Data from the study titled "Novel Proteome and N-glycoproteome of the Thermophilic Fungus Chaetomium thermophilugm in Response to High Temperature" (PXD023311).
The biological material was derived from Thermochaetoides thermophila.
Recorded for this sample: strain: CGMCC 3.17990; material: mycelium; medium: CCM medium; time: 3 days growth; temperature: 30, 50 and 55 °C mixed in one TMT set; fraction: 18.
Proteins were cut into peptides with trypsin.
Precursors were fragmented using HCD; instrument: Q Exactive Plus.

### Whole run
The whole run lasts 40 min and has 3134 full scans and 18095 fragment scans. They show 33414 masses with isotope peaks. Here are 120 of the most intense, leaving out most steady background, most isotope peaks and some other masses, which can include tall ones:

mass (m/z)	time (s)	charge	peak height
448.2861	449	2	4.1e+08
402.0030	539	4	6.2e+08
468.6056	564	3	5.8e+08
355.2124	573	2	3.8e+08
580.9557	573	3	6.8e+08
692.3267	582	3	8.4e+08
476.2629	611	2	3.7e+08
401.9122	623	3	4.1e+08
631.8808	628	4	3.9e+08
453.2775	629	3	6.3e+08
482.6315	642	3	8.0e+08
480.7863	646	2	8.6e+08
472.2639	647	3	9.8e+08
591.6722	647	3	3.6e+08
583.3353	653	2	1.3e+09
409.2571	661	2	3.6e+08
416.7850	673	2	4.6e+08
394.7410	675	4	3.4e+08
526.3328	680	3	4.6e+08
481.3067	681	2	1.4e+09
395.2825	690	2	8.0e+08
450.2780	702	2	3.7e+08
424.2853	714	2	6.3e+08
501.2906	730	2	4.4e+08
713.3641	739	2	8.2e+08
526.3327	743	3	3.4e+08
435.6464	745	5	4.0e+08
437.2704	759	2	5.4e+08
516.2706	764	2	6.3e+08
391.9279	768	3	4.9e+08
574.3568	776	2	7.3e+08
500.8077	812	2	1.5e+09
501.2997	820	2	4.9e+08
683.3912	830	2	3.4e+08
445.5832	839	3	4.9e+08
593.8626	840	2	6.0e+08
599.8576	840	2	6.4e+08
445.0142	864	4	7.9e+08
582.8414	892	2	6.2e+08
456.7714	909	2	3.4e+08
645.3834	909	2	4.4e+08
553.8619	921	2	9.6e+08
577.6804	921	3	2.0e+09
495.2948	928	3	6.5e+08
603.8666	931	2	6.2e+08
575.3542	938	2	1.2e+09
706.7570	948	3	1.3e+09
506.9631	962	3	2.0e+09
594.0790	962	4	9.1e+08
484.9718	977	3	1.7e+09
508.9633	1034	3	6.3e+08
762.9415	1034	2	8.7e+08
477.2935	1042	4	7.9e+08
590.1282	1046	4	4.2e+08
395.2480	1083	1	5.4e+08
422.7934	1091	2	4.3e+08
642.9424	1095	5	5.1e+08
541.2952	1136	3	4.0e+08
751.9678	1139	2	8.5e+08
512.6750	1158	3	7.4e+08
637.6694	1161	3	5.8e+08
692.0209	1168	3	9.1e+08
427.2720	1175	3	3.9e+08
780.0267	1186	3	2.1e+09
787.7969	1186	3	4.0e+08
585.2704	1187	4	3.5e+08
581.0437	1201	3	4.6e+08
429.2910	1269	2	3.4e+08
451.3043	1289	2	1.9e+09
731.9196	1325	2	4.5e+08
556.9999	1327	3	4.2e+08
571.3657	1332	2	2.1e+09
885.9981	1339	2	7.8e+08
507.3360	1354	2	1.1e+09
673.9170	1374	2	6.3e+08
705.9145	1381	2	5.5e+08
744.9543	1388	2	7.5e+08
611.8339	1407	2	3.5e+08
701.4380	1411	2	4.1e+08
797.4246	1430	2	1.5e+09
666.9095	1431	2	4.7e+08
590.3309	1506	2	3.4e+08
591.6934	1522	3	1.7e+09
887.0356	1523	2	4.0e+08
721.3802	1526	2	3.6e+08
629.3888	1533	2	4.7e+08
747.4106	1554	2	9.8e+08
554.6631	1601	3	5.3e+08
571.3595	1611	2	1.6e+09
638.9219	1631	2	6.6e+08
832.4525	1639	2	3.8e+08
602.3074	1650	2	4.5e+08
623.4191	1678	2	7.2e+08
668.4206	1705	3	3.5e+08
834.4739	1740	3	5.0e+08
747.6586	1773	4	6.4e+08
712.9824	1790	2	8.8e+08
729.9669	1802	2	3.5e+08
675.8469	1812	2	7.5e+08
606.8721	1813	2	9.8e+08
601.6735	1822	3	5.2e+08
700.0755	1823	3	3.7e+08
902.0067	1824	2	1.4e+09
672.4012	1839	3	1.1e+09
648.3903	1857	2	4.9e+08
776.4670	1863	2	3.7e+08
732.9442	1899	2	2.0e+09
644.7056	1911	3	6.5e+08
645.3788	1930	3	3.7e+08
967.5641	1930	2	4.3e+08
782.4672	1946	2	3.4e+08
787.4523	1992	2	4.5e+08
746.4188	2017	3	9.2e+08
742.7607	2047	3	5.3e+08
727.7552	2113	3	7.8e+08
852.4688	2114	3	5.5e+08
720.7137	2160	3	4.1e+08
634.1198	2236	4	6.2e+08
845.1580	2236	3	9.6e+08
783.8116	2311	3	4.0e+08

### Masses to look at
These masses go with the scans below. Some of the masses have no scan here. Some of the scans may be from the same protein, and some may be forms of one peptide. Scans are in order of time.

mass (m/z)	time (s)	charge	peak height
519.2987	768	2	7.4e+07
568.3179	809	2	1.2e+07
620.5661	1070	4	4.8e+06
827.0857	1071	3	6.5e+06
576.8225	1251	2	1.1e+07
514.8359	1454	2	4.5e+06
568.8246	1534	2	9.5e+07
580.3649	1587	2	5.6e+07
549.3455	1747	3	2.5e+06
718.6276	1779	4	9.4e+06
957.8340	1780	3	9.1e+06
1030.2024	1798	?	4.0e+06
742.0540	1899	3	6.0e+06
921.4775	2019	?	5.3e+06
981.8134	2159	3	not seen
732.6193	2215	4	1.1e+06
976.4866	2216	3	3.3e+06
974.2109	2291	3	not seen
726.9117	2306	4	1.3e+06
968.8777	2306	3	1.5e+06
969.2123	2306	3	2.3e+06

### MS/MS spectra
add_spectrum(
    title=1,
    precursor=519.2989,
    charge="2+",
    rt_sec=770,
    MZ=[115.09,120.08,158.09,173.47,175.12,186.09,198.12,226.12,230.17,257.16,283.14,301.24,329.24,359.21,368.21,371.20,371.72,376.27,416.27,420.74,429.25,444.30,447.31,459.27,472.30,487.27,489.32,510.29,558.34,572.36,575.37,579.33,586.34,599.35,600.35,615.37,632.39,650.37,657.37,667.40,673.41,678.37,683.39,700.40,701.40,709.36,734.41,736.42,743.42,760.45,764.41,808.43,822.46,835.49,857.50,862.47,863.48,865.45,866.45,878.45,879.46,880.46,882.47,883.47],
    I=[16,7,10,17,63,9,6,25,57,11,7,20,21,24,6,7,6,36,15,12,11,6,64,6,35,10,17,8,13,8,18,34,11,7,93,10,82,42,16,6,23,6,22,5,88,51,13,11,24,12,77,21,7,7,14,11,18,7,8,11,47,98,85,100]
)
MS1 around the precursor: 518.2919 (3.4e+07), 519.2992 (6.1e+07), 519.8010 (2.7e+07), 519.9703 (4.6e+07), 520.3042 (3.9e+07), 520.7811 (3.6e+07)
Interpreted peaks: 175.12 -> y1 +R, 459.27 -> y4 +ANV, 709.36 -> y6 +SY, 329.24 -> b1 +[+229.1629]-V, 416.27 -> b2 +S, 579.33 -> b3 +Y, 650.37 -> b4 +A, 764.41 -> b5 +N, 863.48 -> b6 +V, 158.09 -> y1-NH3, 257.16 -> y2-NH3, 371.20 -> y3-NH3, 301.24 -> a1, 736.42 -> a5, 835.49 -> a6, 510.29 -> precursor-H2O²⁺, 230.17 -> intact tag
Candidate peptides:
  [+229.1629]-VSYANVR (0.99)
From: Mitochondrial aspartate-glutamate transporter AGC1 (CTHT_0052990, G0SDU1, Chaetomium thermophilum)
Apparently also in the isolation window: [+229.1629]-ELQTPQGQAK[+229.1629]/3 at m/z 519.97, with 376.27 -> y1, 447.31 -> y2, 472.30 -> b2, 575.37 -> y3, 600.35 -> b3, 632.39 -> y4, 701.40 -> b4, 760.45 -> y5, 857.50 -> y6

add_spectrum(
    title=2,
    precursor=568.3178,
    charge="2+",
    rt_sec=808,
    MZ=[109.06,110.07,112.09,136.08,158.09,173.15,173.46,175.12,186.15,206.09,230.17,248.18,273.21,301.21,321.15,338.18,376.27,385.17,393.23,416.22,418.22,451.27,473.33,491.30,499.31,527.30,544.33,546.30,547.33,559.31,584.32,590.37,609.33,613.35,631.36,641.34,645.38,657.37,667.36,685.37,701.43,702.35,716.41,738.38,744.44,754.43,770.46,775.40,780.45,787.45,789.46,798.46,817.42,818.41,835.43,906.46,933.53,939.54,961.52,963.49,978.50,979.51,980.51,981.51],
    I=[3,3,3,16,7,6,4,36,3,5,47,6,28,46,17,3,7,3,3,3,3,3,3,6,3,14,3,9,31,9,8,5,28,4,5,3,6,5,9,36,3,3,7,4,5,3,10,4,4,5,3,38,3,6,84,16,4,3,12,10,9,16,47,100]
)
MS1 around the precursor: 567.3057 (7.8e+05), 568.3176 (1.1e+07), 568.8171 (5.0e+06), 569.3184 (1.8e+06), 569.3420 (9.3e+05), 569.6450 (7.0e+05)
Interpreted peaks: 175.12 -> y1 +R, 338.18 -> y2 +Y, 451.27 -> y3 +L, 609.33 -> y5 +GT, 738.38 -> y6 +E, 835.43 -> y7 +P, 418.22 -> y7²⁺, 301.21 -> b1 +[+229.1629]-A, 527.30 -> b3 +PE, 584.32 -> b4 +G, 685.37 -> b5 +T, 798.46 -> b6 +L, 961.52 -> b7 +Y, 158.09 -> y1-NH3, 321.15 -> y2-NH3, 817.42 -> y7-H2O, 818.41 -> y7-NH3, 667.36 -> b5-H2O, 780.45 -> b6-H2O, 273.21 -> a1, 499.31 -> a3, 657.37 -> a5, 770.46 -> a6, 933.53 -> a7, 559.31 -> precursor-H2O²⁺, 385.17 -> internal PEGT, 112.09 -> imm. R-NH3, 136.08 -> imm. Y, 230.17 -> intact tag
Candidate peptides:
  [+229.1629]-APEGTLYR (0.99)
From: DUF1996 domain-containing protein (CTHT_0065220, G0SG66, Chaetomium thermophilum)

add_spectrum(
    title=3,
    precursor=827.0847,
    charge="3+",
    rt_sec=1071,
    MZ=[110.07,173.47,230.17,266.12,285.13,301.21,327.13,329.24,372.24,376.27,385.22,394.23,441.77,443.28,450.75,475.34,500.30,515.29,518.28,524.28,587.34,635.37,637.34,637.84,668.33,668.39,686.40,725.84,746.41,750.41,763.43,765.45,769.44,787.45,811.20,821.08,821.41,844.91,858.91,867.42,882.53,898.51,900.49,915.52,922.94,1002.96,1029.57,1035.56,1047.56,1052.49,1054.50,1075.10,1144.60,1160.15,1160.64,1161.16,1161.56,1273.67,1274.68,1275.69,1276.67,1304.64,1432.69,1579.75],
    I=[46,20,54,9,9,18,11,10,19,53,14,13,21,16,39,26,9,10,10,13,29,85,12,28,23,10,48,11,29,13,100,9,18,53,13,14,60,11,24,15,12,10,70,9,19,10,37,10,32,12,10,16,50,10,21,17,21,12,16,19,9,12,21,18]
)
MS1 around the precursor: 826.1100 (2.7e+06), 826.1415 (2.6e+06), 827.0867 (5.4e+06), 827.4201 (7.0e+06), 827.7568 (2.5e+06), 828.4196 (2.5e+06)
Interpreted peaks: 376.27 -> y1 +K[+229.1629], 475.34 -> y2 +V, 635.37 -> y3 +C[+57.0215], 763.43 -> y4 +Q, 900.49 -> y5 +H, 450.75 -> y5²⁺, 1047.56 -> y6 +F, 524.28 -> y6²⁺, 668.33 -> y8²⁺ +C[+57.0215]Q, 725.84 -> y9²⁺ +D, 1054.50 -> y16²⁺, 301.21 -> b1 +[+229.1629]-A, 372.24 -> b2 +A, 443.28 -> b3 +A, 500.30 -> b4 +G, 587.34 -> b5 +S, 686.40 -> b6 +V, 787.45 -> b7 +T, 1029.57 -> b9 +LE, 1144.60 -> b10 +D, 1304.64 -> b11 +C[+57.0215], 1432.69 -> b12 +Q, 1579.75 -> b13 +F, 858.91 -> b14²⁺ +H, 922.94 -> b15²⁺ +Q, 1002.96 -> b16²⁺ +C[+57.0215], 1052.49 -> b17²⁺ +V, 746.41 -> y4-NH3, 668.39 -> b6-H2O, 769.44 -> b7-H2O, 882.53 -> b8-H2O, 821.08 -> precursor-H2O³⁺, 821.41 -> precursor-NH3³⁺, 266.12 -> internal HQ, 285.13 -> internal FH, 110.07 -> imm. H, 230.17 -> intact tag
Candidate peptides:
  [+229.1629]-AAAGSVTLEDC[+57.0215]QFHQC[+57.0215]VK[+229.1629] (0.99)
From: AP-1 complex subunit mu-1-like protein (CTHT_0050570, G0SD26, Chaetomium thermophilum)

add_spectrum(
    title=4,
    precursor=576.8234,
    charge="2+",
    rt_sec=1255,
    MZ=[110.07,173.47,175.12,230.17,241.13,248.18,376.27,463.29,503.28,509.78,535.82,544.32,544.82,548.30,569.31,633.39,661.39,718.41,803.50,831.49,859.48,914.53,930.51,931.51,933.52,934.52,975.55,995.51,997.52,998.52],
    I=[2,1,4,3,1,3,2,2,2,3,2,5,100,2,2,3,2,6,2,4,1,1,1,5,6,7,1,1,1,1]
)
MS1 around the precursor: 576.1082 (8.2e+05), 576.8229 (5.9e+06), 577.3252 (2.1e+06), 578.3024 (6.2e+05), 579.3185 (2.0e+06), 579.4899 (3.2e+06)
Interpreted peaks: 175.12 -> y1 +R, 548.30 -> b4, 661.39 -> b5 +I, 718.41 -> b6 +G, 831.49 -> b7 +L, 914.53 -> b8-CH4SO, 463.29 -> a3, 633.39 -> a5, 803.50 -> a7, 544.82 -> precursor-CH4SO²⁺, 230.17 -> intact tag
Candidate peptides:
  [+229.1629]-GGFGIGLM[+15.9949]R (0.90)
From: 3-hydroxyisobutyrate dehydrogenase (CTHT_0036890, G0S7M8, Chaetomium thermophilum)

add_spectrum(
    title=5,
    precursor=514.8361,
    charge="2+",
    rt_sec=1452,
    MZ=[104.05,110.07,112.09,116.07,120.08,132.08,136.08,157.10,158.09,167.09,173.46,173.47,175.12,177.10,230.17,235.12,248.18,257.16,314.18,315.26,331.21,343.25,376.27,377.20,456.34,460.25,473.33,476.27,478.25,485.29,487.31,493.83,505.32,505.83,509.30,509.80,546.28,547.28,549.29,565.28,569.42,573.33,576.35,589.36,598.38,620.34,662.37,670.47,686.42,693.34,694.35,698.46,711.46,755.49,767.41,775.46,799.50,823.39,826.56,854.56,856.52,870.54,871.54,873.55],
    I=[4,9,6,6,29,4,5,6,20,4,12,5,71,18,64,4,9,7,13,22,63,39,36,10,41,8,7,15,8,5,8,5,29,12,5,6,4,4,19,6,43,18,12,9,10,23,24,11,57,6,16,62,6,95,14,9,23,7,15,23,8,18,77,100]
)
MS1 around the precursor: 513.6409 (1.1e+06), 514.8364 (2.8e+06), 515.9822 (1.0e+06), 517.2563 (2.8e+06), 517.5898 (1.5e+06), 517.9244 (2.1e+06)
Interpreted peaks: 175.12 -> y1 +R, 331.21 -> y3 +GV, 460.25 -> y4 +E, 573.33 -> y5 +L, 686.42 -> y6 +L, 343.25 -> b1 +[+229.1629]-I, 456.34 -> b2 +L, 569.42 -> b3 +L, 698.46 -> b4 +E, 755.49 -> b5 +G, 854.56 -> b6 +V, 158.09 -> y1-NH3, 257.16 -> y2-NH3, 314.18 -> y3-NH3, 315.26 -> a1, 670.47 -> a4, 826.56 -> a6, 505.83 -> precursor-H2O²⁺, 157.10 -> internal GV, 112.09 -> imm. R-NH3, 230.17 -> intact tag
Candidate peptides:
  [+229.1629]-ILLEGVR (0.99)
From: Endosomal peripheral membrane protein (CTHT_0041720, G0SAB9, Chaetomium thermophilum)
Apparently also in the isolation window: [+229.1629]-M[+15.9949]TAILFDEK[+229.1629]/3 at m/z 514.63, with 376.27 -> y1, 478.25 -> b2, 505.32 -> y2, 549.29 -> b3, 620.34 -> y3, 662.37 -> b4, 767.41 -> y4, 775.46 -> b5

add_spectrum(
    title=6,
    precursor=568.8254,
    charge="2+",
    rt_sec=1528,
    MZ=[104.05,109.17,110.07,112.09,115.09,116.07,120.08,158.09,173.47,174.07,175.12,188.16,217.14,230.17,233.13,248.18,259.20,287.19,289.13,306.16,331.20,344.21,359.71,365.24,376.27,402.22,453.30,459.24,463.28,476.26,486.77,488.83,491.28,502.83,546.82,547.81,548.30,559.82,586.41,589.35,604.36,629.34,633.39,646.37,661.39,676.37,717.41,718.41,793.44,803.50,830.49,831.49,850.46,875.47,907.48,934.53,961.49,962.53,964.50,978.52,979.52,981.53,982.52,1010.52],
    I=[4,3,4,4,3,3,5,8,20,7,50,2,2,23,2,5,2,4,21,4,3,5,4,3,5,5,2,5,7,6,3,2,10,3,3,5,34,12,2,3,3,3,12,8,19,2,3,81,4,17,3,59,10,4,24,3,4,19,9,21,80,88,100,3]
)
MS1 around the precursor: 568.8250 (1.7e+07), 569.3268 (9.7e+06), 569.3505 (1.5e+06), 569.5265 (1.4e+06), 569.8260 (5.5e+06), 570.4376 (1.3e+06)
Compared with scan 4, this peptide measures about 16.00 Da lighter. Recurring here: that scan's b4, b5, b6, b7 and y1.
Interpreted peaks: 175.12 -> y1 +R, 306.16 -> y2 +M, 476.26 -> y4 +GL, 589.35 -> y5 +I, 646.37 -> y6 +G, 793.44 -> y7 +F, 850.46 -> y8 +G, 287.19 -> b1 +[+229.1629]-G, 344.21 -> b2 +G, 491.28 -> b3 +F, 548.30 -> b4 +G, 661.39 -> b5 +I, 718.41 -> b6 +G, 831.49 -> b7 +L, 962.53 -> b8 +M, 158.09 -> y1-NH3, 289.13 -> y2-NH3, 402.22 -> y3-NH3, 459.24 -> y4-NH3, 629.34 -> y6-NH3, 259.20 -> a1, 463.28 -> a3, 633.39 -> a5, 803.50 -> a7, 934.53 -> a8, 559.82 -> precursor-H2O²⁺, 104.05 -> imm. M, 112.09 -> imm. R-NH3, 120.08 -> imm. F, 230.17 -> intact tag
Candidate peptides:
  [+229.1629]-GGFGIGLMR (0.99)
From: 3-hydroxyisobutyrate dehydrogenase (CTHT_0036890, G0S7M8, Chaetomium thermophilum)

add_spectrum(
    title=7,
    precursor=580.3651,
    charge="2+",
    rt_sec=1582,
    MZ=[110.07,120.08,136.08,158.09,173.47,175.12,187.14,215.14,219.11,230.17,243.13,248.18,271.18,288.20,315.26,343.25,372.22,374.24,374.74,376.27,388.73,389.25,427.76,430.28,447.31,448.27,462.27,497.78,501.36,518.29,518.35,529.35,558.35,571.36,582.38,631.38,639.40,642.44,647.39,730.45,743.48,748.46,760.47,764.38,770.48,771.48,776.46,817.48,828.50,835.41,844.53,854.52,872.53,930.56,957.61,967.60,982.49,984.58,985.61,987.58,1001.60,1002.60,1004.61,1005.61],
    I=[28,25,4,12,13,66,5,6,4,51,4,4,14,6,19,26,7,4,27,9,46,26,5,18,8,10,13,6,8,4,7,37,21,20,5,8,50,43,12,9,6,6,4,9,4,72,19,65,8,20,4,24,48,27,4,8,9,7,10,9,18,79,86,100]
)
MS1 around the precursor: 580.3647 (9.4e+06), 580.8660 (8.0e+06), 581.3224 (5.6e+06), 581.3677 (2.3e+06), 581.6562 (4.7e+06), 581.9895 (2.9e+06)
Interpreted peaks: 175.12 -> y1 +R, 288.20 -> y2 +L, 389.25 -> y3 +T, 518.29 -> y4 +E, 631.38 -> y5 +I, 730.45 -> y6 +V, 817.48 -> y7 +S, 343.25 -> b1 +[+229.1629]-L, 430.28 -> b2 +S, 529.35 -> b3 +V, 642.44 -> b4 +I, 771.48 -> b5 +E, 872.53 -> b6 +T, 985.61 -> b7 +L, 158.09 -> y1-NH3, 271.18 -> y2-NH3, 372.22 -> y3-NH3, 854.52 -> b6-H2O, 967.60 -> b7-H2O, 315.26 -> a1, 501.36 -> a3, 743.48 -> a5, 844.53 -> a6, 957.61 -> a7, 571.36 -> precursor-H2O²⁺, 187.14 -> internal TL-CO, 215.14 -> internal TL, 243.13 -> internal IE, 230.17 -> intact tag
Candidate peptides:
  [+229.1629]-LSVIETLR (0.99)
From: 26S proteasome regulatory subunit rpn5-like protein (CTHT_0014020, G0S1L4, Chaetomium thermophilum)
Apparently also in the isolation window: [+229.1629]-ENYQAFIEAAK[+229.1629]/3 at m/z 581.32, with 376.27 -> y1, 447.31 -> y2, 518.35 -> y3, 647.39 -> y4, 760.47 -> y5, 764.38 -> b4, 835.41 -> b5, 982.49 -> b6

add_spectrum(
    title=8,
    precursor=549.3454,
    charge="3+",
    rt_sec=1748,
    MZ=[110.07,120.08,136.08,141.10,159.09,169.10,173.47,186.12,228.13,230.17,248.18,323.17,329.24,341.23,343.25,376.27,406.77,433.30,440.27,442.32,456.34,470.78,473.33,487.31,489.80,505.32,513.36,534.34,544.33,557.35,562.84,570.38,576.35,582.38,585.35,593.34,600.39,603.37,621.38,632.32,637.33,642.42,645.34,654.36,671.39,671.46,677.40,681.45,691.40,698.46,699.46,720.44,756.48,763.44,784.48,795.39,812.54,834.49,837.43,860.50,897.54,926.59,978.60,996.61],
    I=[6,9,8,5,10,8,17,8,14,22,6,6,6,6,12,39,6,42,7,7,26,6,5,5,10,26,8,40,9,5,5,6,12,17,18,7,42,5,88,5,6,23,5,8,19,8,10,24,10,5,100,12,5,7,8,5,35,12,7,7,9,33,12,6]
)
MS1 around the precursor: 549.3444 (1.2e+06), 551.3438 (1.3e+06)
Interpreted peaks: 376.27 -> y1 +K[+229.1629], 433.30 -> y2 +G, 534.34 -> y3 +T, 621.38 -> y4 +S, 720.44 -> y5 +V, 834.49 -> y6 +N, 329.24 -> b1 +[+229.1629]-V, 442.32 -> b2 +L, 600.39 -> b4 +AS, 699.46 -> b5 +V, 812.54 -> b6 +I, 926.59 -> b7 +N, 603.37 -> y4-H2O, 582.38 -> b4-H2O, 681.45 -> b5-H2O, 671.46 -> a5, 228.13 -> internal IN, 230.17 -> intact tag
Candidate peptides:
  [+229.1629]-VLASVINVSTGK[+229.1629] (0.99)
From: 3-hydroxyisobutyrate dehydrogenase (CTHT_0036890, G0S7M8, Chaetomium thermophilum)

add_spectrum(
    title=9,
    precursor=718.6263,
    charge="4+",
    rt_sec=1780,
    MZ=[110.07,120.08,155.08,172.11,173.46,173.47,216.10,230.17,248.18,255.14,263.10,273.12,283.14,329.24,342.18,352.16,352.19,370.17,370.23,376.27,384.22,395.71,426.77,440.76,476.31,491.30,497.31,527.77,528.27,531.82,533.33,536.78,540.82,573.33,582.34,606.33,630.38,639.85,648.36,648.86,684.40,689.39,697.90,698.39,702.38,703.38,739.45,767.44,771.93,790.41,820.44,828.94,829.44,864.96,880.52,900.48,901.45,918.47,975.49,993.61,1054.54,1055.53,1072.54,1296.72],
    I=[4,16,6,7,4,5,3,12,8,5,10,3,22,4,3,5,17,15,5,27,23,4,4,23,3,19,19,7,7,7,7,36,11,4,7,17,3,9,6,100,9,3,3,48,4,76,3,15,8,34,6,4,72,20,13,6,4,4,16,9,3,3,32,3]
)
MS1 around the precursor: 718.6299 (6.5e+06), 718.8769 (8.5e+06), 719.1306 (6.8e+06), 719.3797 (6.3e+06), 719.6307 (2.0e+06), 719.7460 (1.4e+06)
Interpreted peaks: 376.27 -> y1 +K[+229.1629], 491.30 -> y2 +D, 606.33 -> y3 +D, 703.38 -> y4 +P, 352.19 -> y4²⁺, 790.41 -> y5 +S, 395.71 -> y5²⁺, 918.47 -> y6 +Q, 975.49 -> y7 +G, 1072.54 -> y8 +P, 536.78 -> y8²⁺, 329.24 -> b1 +[+229.1629]-V, 476.31 -> b2 +F, 533.33 -> b3 +G, 630.38 -> b4 +P, 767.44 -> b5 +H, 384.22 -> b5²⁺, 880.52 -> b6 +L, 440.76 -> b6²⁺, 993.61 -> b7 +L, 497.31 -> b7²⁺, 540.82 -> b8²⁺ +S, 1296.72 -> b10 +TD, 648.86 -> b10²⁺, 698.39 -> b11²⁺ +V, 771.93 -> b12²⁺ +F, 829.44 -> b13²⁺ +D, 864.96 -> b14²⁺ +A, 900.48 -> b15²⁺ +A, 901.45 -> y6-NH3, 1054.54 -> y8-H2O, 527.77 -> y8-H2O²⁺, 528.27 -> y8-NH3²⁺, 531.82 -> b8-H2O²⁺, 582.34 -> b9-H2O²⁺, 639.85 -> b10-H2O²⁺, 689.39 -> b11-H2O²⁺, 820.44 -> b13-H2O²⁺, 739.45 -> a5, 155.08 -> internal GP, 216.10 -> internal QS, 263.10 -> internal FD, 273.12 -> internal GQS, 283.14 -> internal PGQ, 370.17 -> internal PGQS, 110.07 -> imm. H, 120.08 -> imm. F, 230.17 -> intact tag, 1055.53 -> y8-H2O isotope
Candidate peptides:
  [+229.1629]-VFGPHLLSTDVFDAAPGQSPDDK[+229.1629] (0.99)
From: 26S proteasome regulatory subunit rpn5-like protein (CTHT_0014020, G0S1L4, Chaetomium thermophilum)

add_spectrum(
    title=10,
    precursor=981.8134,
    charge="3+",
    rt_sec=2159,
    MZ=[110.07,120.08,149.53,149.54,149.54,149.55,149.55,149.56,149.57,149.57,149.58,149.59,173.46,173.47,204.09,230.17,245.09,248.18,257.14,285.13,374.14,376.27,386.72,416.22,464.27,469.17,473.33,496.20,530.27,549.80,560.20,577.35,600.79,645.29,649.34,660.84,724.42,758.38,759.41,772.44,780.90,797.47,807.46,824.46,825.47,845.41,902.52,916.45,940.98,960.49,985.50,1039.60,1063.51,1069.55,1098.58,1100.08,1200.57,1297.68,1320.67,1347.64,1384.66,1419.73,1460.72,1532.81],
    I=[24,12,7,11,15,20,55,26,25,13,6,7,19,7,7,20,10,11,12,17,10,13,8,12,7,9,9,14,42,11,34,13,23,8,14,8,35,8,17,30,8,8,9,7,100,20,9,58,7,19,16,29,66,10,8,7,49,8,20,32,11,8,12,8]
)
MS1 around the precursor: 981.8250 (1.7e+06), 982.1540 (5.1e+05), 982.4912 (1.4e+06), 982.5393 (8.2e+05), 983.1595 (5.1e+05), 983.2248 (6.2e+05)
Interpreted peaks: 416.22 -> y4, 530.27 -> y5 +N, 645.29 -> y6 +D, 758.38 -> y7 +L, 845.41 -> y8 +S, 916.45 -> y9 +A, 1063.51 -> y10 +F, 1200.57 -> y11 +H, 600.79 -> y11²⁺, 1347.64 -> y12 +F, 1460.72 -> y13 +L, 464.27 -> b2 +[+229.1629]-FS, 577.35 -> b3 +L, 724.42 -> b4 +F, 825.47 -> b5 +T, 1069.55 -> b7 +PM[+15.9949], 1384.66 -> b10 +EAD, 940.98 -> b14²⁺, 807.46 -> b5-H2O, 1320.67 -> b10-CH4SO, 1419.73 -> b11-CH4SO, 1532.81 -> b12-CH4SO, 797.47 -> a5, 960.49 -> precursor-CH4SO³⁺, 245.09 -> internal PM[+15.9949], 257.14 -> internal FH-CO, 285.13 -> internal FH, 374.14 -> internal PM[+15.9949]E, 560.20 -> internal PM[+15.9949]EAD, 110.07 -> imm. H, 120.08 -> imm. F, 230.17 -> intact tag
Candidate peptides:
  [+229.1629]-FSLFTPM[+15.9949]EADVLFHFASLDNPSGR (0.90)
From: Mitochondrial aspartate-glutamate transporter AGC1 (CTHT_0052990, G0SDU1, Chaetomium thermophilum)

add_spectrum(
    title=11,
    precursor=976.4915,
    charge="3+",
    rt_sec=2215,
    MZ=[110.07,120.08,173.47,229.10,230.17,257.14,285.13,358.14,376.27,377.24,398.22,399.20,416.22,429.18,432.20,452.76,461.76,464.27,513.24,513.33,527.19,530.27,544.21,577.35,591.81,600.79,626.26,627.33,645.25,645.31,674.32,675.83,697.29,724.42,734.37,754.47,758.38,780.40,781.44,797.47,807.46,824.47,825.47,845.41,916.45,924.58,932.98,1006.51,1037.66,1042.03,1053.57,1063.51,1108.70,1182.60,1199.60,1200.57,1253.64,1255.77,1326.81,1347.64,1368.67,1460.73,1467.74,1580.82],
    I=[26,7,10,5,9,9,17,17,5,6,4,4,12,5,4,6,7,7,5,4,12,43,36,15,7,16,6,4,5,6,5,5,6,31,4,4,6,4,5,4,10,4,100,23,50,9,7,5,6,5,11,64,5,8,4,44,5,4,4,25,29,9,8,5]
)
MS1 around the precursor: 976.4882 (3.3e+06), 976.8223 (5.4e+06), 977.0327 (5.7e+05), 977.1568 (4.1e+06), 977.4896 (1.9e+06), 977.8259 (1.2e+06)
Relative to scan 10, this peptide measures about 15.97 Da lighter. The peaks in common include scan 10's y7, y8, y9, y10, y11, y11²⁺, y12 and y13. Shifted by that mass, divided by the ion's charge: scan 10's b7 to 1053.57, b10 to 1368.67, b14²⁺ to 932.98.
Interpreted peaks: 416.22 -> y4, 530.27 -> y5 +N, 758.38 -> y7 +LD, 845.41 -> y8 +S, 916.45 -> y9 +A, 1063.51 -> y10 +F, 1200.57 -> y11 +H, 600.79 -> y11²⁺, 1347.64 -> y12 +F, 674.32 -> y12²⁺, 1460.73 -> y13 +L, 780.40 -> y14²⁺ +V, 377.24 -> b1 +[+229.1629]-F, 464.27 -> b2 +S, 577.35 -> b3 +L, 724.42 -> b4 +F, 825.47 -> b5 +T, 1053.57 -> b7 +PM, 1182.60 -> b8 +E, 1253.64 -> b9 +A, 1368.67 -> b10 +D, 1467.74 -> b11 +V, 1580.82 -> b12 +L, 932.98 -> b14²⁺ +FH, 1006.51 -> b15²⁺ +F, 1042.03 -> b16²⁺ +A, 1199.60 -> b19²⁺ +SLD, 398.22 -> y4-H2O, 399.20 -> y4-NH3, 513.24 -> y5-NH3, 807.46 -> b5-H2O, 797.47 -> a5, 229.10 -> internal PM, 257.14 -> internal FH-CO, 285.13 -> internal FH, 358.14 -> internal PME, 429.18 -> internal PMEA, 432.20 -> internal FHF, 544.21 -> internal PMEAD, 110.07 -> imm. H, 120.08 -> imm. F, 230.17 -> intact tag
Candidate peptides:
  [+229.1629]-FSLFTPMEADVLFHFASLDNPSGR (0.99)
From: Mitochondrial aspartate-glutamate transporter AGC1 (CTHT_0052990, G0SDU1, Chaetomium thermophilum)

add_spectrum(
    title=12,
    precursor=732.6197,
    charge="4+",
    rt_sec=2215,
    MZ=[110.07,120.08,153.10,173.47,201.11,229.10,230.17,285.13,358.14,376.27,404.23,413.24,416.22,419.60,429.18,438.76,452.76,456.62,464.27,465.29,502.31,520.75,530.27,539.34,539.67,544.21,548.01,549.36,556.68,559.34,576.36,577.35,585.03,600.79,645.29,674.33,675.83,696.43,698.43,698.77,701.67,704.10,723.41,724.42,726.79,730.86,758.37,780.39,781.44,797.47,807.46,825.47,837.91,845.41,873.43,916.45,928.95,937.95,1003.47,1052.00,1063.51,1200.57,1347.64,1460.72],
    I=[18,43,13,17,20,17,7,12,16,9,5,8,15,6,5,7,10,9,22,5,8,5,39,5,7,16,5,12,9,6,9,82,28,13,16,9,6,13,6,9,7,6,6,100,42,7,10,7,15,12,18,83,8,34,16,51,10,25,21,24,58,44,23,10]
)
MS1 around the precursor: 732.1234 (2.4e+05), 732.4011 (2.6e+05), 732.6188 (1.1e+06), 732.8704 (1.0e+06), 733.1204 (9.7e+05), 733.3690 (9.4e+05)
Same neutral mass as scan 11, in a different charge state and at about the same time. Shared peaks include scan 11's y9, y10, y11, y11²⁺, y12, y12²⁺, y13 and y14²⁺.
Interpreted peaks: 416.22 -> y4, 530.27 -> y5 +N, 645.29 -> y6 +D, 758.37 -> y7 +L, 845.41 -> y8 +S, 916.45 -> y9 +A, 1063.51 -> y10 +F, 1200.57 -> y11 +H, 600.79 -> y11²⁺, 1347.64 -> y12 +F, 674.33 -> y12²⁺, 1460.72 -> y13 +L, 730.86 -> y13²⁺, 780.39 -> y14²⁺ +V, 837.91 -> y15²⁺ +D, 873.43 -> y16²⁺ +A, 937.95 -> y17²⁺ +E, 1003.47 -> y18²⁺ +M, 1052.00 -> y19²⁺ +P, 701.67 -> y19³⁺, 464.27 -> b2 +[+229.1629]-FS, 577.35 -> b3 +L, 724.42 -> b4 +F, 825.47 -> b5 +T, 928.95 -> y17-H2O²⁺, 559.34 -> b3-H2O, 807.46 -> b5-H2O, 549.36 -> a3, 696.43 -> a4, 797.47 -> a5, 201.11 -> internal PM-CO, 229.10 -> internal PM, 285.13 -> internal FH, 358.14 -> internal PME, 429.18 -> internal PMEA, 544.21 -> internal PMEAD, 110.07 -> imm. H, 120.08 -> imm. F, 230.17 -> intact tag
Candidate peptides:
  [+229.1629]-FSLFTPMEADVLFHFASLDNPSGR (0.99)
From: Mitochondrial aspartate-glutamate transporter AGC1 (CTHT_0052990, G0SDU1, Chaetomium thermophilum)

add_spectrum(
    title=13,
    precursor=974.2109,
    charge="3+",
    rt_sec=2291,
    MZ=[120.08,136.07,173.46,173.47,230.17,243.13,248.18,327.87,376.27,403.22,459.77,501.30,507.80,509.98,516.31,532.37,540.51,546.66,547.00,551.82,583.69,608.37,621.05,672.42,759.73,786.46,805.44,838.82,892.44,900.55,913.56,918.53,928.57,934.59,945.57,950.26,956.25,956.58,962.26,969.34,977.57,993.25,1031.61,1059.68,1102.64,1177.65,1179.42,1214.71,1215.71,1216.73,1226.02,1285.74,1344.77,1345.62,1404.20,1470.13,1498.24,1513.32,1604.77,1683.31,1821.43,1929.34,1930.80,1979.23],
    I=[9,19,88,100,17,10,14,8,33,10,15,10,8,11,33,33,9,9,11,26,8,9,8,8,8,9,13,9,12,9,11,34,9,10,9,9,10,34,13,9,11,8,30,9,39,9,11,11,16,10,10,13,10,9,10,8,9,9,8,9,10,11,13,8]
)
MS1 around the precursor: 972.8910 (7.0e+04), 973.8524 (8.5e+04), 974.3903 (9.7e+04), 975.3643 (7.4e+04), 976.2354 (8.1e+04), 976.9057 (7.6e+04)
Interpreted peaks: 376.27 -> y1 +K[+229.1629], 532.37 -> y3 +GV, 977.57 -> y7, 1177.65 -> y9 +AE, 805.44 -> b5, 918.53 -> b6 +L, 1031.61 -> b7 +L, 1102.64 -> b8 +A, 1215.71 -> b9 +I, 1344.77 -> b10 +E, 913.56 -> y7-CH4SO, 1285.74 -> y11-CH4SO, 136.07 -> imm. Y, 230.17 -> intact tag
Candidate peptides:
  [+229.1629]-LANNYLLAIENIATAEAM[+15.9949]NLGVK[+229.1629] (0.90)
From: 3-hydroxyisobutyrate dehydrogenase (CTHT_0036890, G0S7M8, Chaetomium thermophilum)

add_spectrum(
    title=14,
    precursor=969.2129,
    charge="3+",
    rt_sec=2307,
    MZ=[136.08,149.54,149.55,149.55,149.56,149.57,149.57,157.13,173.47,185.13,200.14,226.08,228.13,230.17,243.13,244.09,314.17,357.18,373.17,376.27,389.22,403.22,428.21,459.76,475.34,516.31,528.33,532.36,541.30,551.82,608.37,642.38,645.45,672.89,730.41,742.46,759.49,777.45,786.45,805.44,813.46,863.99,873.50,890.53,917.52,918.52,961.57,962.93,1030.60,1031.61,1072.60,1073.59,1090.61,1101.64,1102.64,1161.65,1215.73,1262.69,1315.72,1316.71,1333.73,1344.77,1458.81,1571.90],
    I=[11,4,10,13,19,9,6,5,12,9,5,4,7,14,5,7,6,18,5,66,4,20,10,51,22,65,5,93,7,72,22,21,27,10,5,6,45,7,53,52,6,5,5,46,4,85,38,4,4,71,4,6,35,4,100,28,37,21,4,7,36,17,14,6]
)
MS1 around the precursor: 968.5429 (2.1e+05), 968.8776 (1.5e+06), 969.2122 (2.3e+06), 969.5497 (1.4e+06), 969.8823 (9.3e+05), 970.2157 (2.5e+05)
Interpreted peaks: 376.27 -> y1 +K[+229.1629], 475.34 -> y2 +V, 532.36 -> y3 +G, 645.45 -> y4 +L, 759.49 -> y5 +N, 890.53 -> y6 +M, 961.57 -> y7 +A, 1090.61 -> y8 +E, 1161.65 -> y9 +A, 1262.69 -> y10 +T, 1333.73 -> y11 +A, 528.33 -> b3 +[+229.1629]-LAN, 642.38 -> b4 +N, 805.44 -> b5 +Y, 918.52 -> b6 +L, 1031.61 -> b7 +L, 1102.64 -> b8 +A, 1215.73 -> b9 +I, 1344.77 -> b10 +E, 1458.81 -> b11 +N, 1571.90 -> b12 +I, 742.46 -> y5-NH3, 873.50 -> y6-NH3, 1072.60 -> y8-H2O, 1073.59 -> y8-NH3, 1315.72 -> y11-H2O, 1316.71 -> y11-NH3, 777.45 -> a5, 157.13 -> internal LA-CO, 185.13 -> internal LA, 200.14 -> internal NI-CO, 226.08 -> internal EN-H2O, 228.13 -> internal NI, 243.13 -> internal IE, 244.09 -> internal EN, 314.17 -> internal AIE, 357.18 -> internal IEN, 373.17 -> internal ATAE, 428.21 -> internal AIEN, 136.08 -> imm. Y, 230.17 -> intact tag
Candidate peptides:
  [+229.1629]-LANNYLLAIENIATAEAMNLGVK[+229.1629] selected as M+1 (0.99)
From: 3-hydroxyisobutyrate dehydrogenase (CTHT_0036890, G0S7M8, Chaetomium thermophilum)

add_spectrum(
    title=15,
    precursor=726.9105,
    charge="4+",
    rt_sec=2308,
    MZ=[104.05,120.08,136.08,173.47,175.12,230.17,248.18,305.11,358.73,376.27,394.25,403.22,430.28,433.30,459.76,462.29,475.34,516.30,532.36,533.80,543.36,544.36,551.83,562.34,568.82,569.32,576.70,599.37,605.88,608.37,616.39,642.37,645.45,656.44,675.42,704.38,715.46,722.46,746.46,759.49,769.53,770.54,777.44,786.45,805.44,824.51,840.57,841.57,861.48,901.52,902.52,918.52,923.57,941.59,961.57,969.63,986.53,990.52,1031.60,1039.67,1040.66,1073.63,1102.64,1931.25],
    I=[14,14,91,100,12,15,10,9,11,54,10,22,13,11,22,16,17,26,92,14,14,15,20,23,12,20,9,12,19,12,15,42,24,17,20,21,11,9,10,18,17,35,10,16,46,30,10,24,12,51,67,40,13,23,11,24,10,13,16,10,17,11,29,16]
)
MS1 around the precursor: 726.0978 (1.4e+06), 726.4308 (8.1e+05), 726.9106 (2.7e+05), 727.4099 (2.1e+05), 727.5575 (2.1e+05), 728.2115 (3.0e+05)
Against scan 13, this peptide measures about 16.00 Da lighter. Recurring here: that scan's b5, b6, b7, b8, y1 and y3. Moved by the same mass: that scan's y7 to 961.57.
Interpreted peaks: 376.27 -> y1 +K[+229.1629], 475.34 -> y2 +V, 532.36 -> y3 +G, 645.45 -> y4 +L, 759.49 -> y5 +N, 961.57 -> y7 +AM, 642.37 -> b4, 805.44 -> b5 +Y, 918.52 -> b6 +L, 1031.60 -> b7 +L, 1102.64 -> b8 +A, 777.44 -> a5, 104.05 -> imm. M, 136.08 -> imm. Y, 230.17 -> intact tag
Candidate peptides:
  [+229.1629]-LANNYLLAIENIATAEAMNLGVK[+229.1629] (0.99)
From: 3-hydroxyisobutyrate dehydrogenase (CTHT_0036890, G0S7M8, Chaetomium thermophilum)

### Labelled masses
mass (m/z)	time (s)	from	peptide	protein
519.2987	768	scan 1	[+229.1629]-VSYANVR	Mitochondrial aspartate-glutamate transporter AGC1 (G0SDU1)
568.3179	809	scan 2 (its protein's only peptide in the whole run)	[+229.1629]-APEGTLYR	DUF1996 domain-containing protein (G0SG66) (rests on one peptide)
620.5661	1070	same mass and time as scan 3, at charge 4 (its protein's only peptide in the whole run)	[+229.1629]-AAAGSVTLEDC[+57.0215]QFHQC[+57.0215]VK[+229.1629]	AP-1 complex subunit mu-1-like protein (G0SD26) (rests on one peptide)
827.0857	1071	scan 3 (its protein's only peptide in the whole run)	[+229.1629]-AAAGSVTLEDC[+57.0215]QFHQC[+57.0215]VK[+229.1629]	AP-1 complex subunit mu-1-like protein (G0SD26) (rests on one peptide)
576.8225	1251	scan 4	[+229.1629]-GGFGIGLM[+15.9949]R	3-hydroxyisobutyrate dehydrogenase (G0S7M8)
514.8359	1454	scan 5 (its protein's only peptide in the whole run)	[+229.1629]-ILLEGVR	Endosomal peripheral membrane protein (G0SAB9) (rests on one peptide)
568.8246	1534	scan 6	[+229.1629]-GGFGIGLMR	3-hydroxyisobutyrate dehydrogenase (G0S7M8)
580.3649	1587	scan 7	[+229.1629]-LSVIETLR	26S proteasome regulatory subunit rpn5-like protein (G0S1L4)
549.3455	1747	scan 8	[+229.1629]-VLASVINVSTGK[+229.1629]	3-hydroxyisobutyrate dehydrogenase (G0S7M8)
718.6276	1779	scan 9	[+229.1629]-VFGPHLLSTDVFDAAPGQSPDDK[+229.1629]	26S proteasome regulatory subunit rpn5-like protein (G0S1L4)
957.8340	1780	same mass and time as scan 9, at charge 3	[+229.1629]-VFGPHLLSTDVFDAAPGQSPDDK[+229.1629]	26S proteasome regulatory subunit rpn5-like protein (G0S1L4)
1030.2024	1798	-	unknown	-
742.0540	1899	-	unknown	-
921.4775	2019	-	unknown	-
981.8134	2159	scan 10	[+229.1629]-FSLFTPM[+15.9949]EADVLFHFASLDNPSGR	Mitochondrial aspartate-glutamate transporter AGC1 (G0SDU1)
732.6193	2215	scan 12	[+229.1629]-FSLFTPMEADVLFHFASLDNPSGR	Mitochondrial aspartate-glutamate transporter AGC1 (G0SDU1)
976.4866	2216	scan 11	[+229.1629]-FSLFTPMEADVLFHFASLDNPSGR	Mitochondrial aspartate-glutamate transporter AGC1 (G0SDU1)
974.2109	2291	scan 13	[+229.1629]-LANNYLLAIENIATAEAM[+15.9949]NLGVK[+229.1629]	3-hydroxyisobutyrate dehydrogenase (G0S7M8)
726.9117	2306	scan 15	[+229.1629]-LANNYLLAIENIATAEAMNLGVK[+229.1629]	3-hydroxyisobutyrate dehydrogenase (G0S7M8)
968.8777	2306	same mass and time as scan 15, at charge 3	[+229.1629]-LANNYLLAIENIATAEAMNLGVK[+229.1629]	3-hydroxyisobutyrate dehydrogenase (G0S7M8)
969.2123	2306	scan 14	[+229.1629]-LANNYLLAIENIATAEAMNLGVK[+229.1629] selected as M+1	3-hydroxyisobutyrate dehydrogenase (G0S7M8)

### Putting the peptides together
- Scans 1, 10, 11 and 12: 2 peptides of Mitochondrial aspartate-glutamate transporter AGC1 (CTHT_0052990, G0SDU1, Chaetomium thermophilum). These scans cover residues 231-237 and 280-303 of its 698 residues.
- Scans 4, 6, 8, 13, 14 and 15: 3 peptides of 3-hydroxyisobutyrate dehydrogenase (CTHT_0036890, G0S7M8, Chaetomium thermophilum). These scans cover residues 213-235, 242-253 and 278-286 of its 338 residues.
- Scans 7 and 9: 2 peptides of 26S proteasome regulatory subunit rpn5-like protein (CTHT_0014020, G0S1L4, Chaetomium thermophilum). These scans cover residues 113-120 and 345-367 of its 493 residues.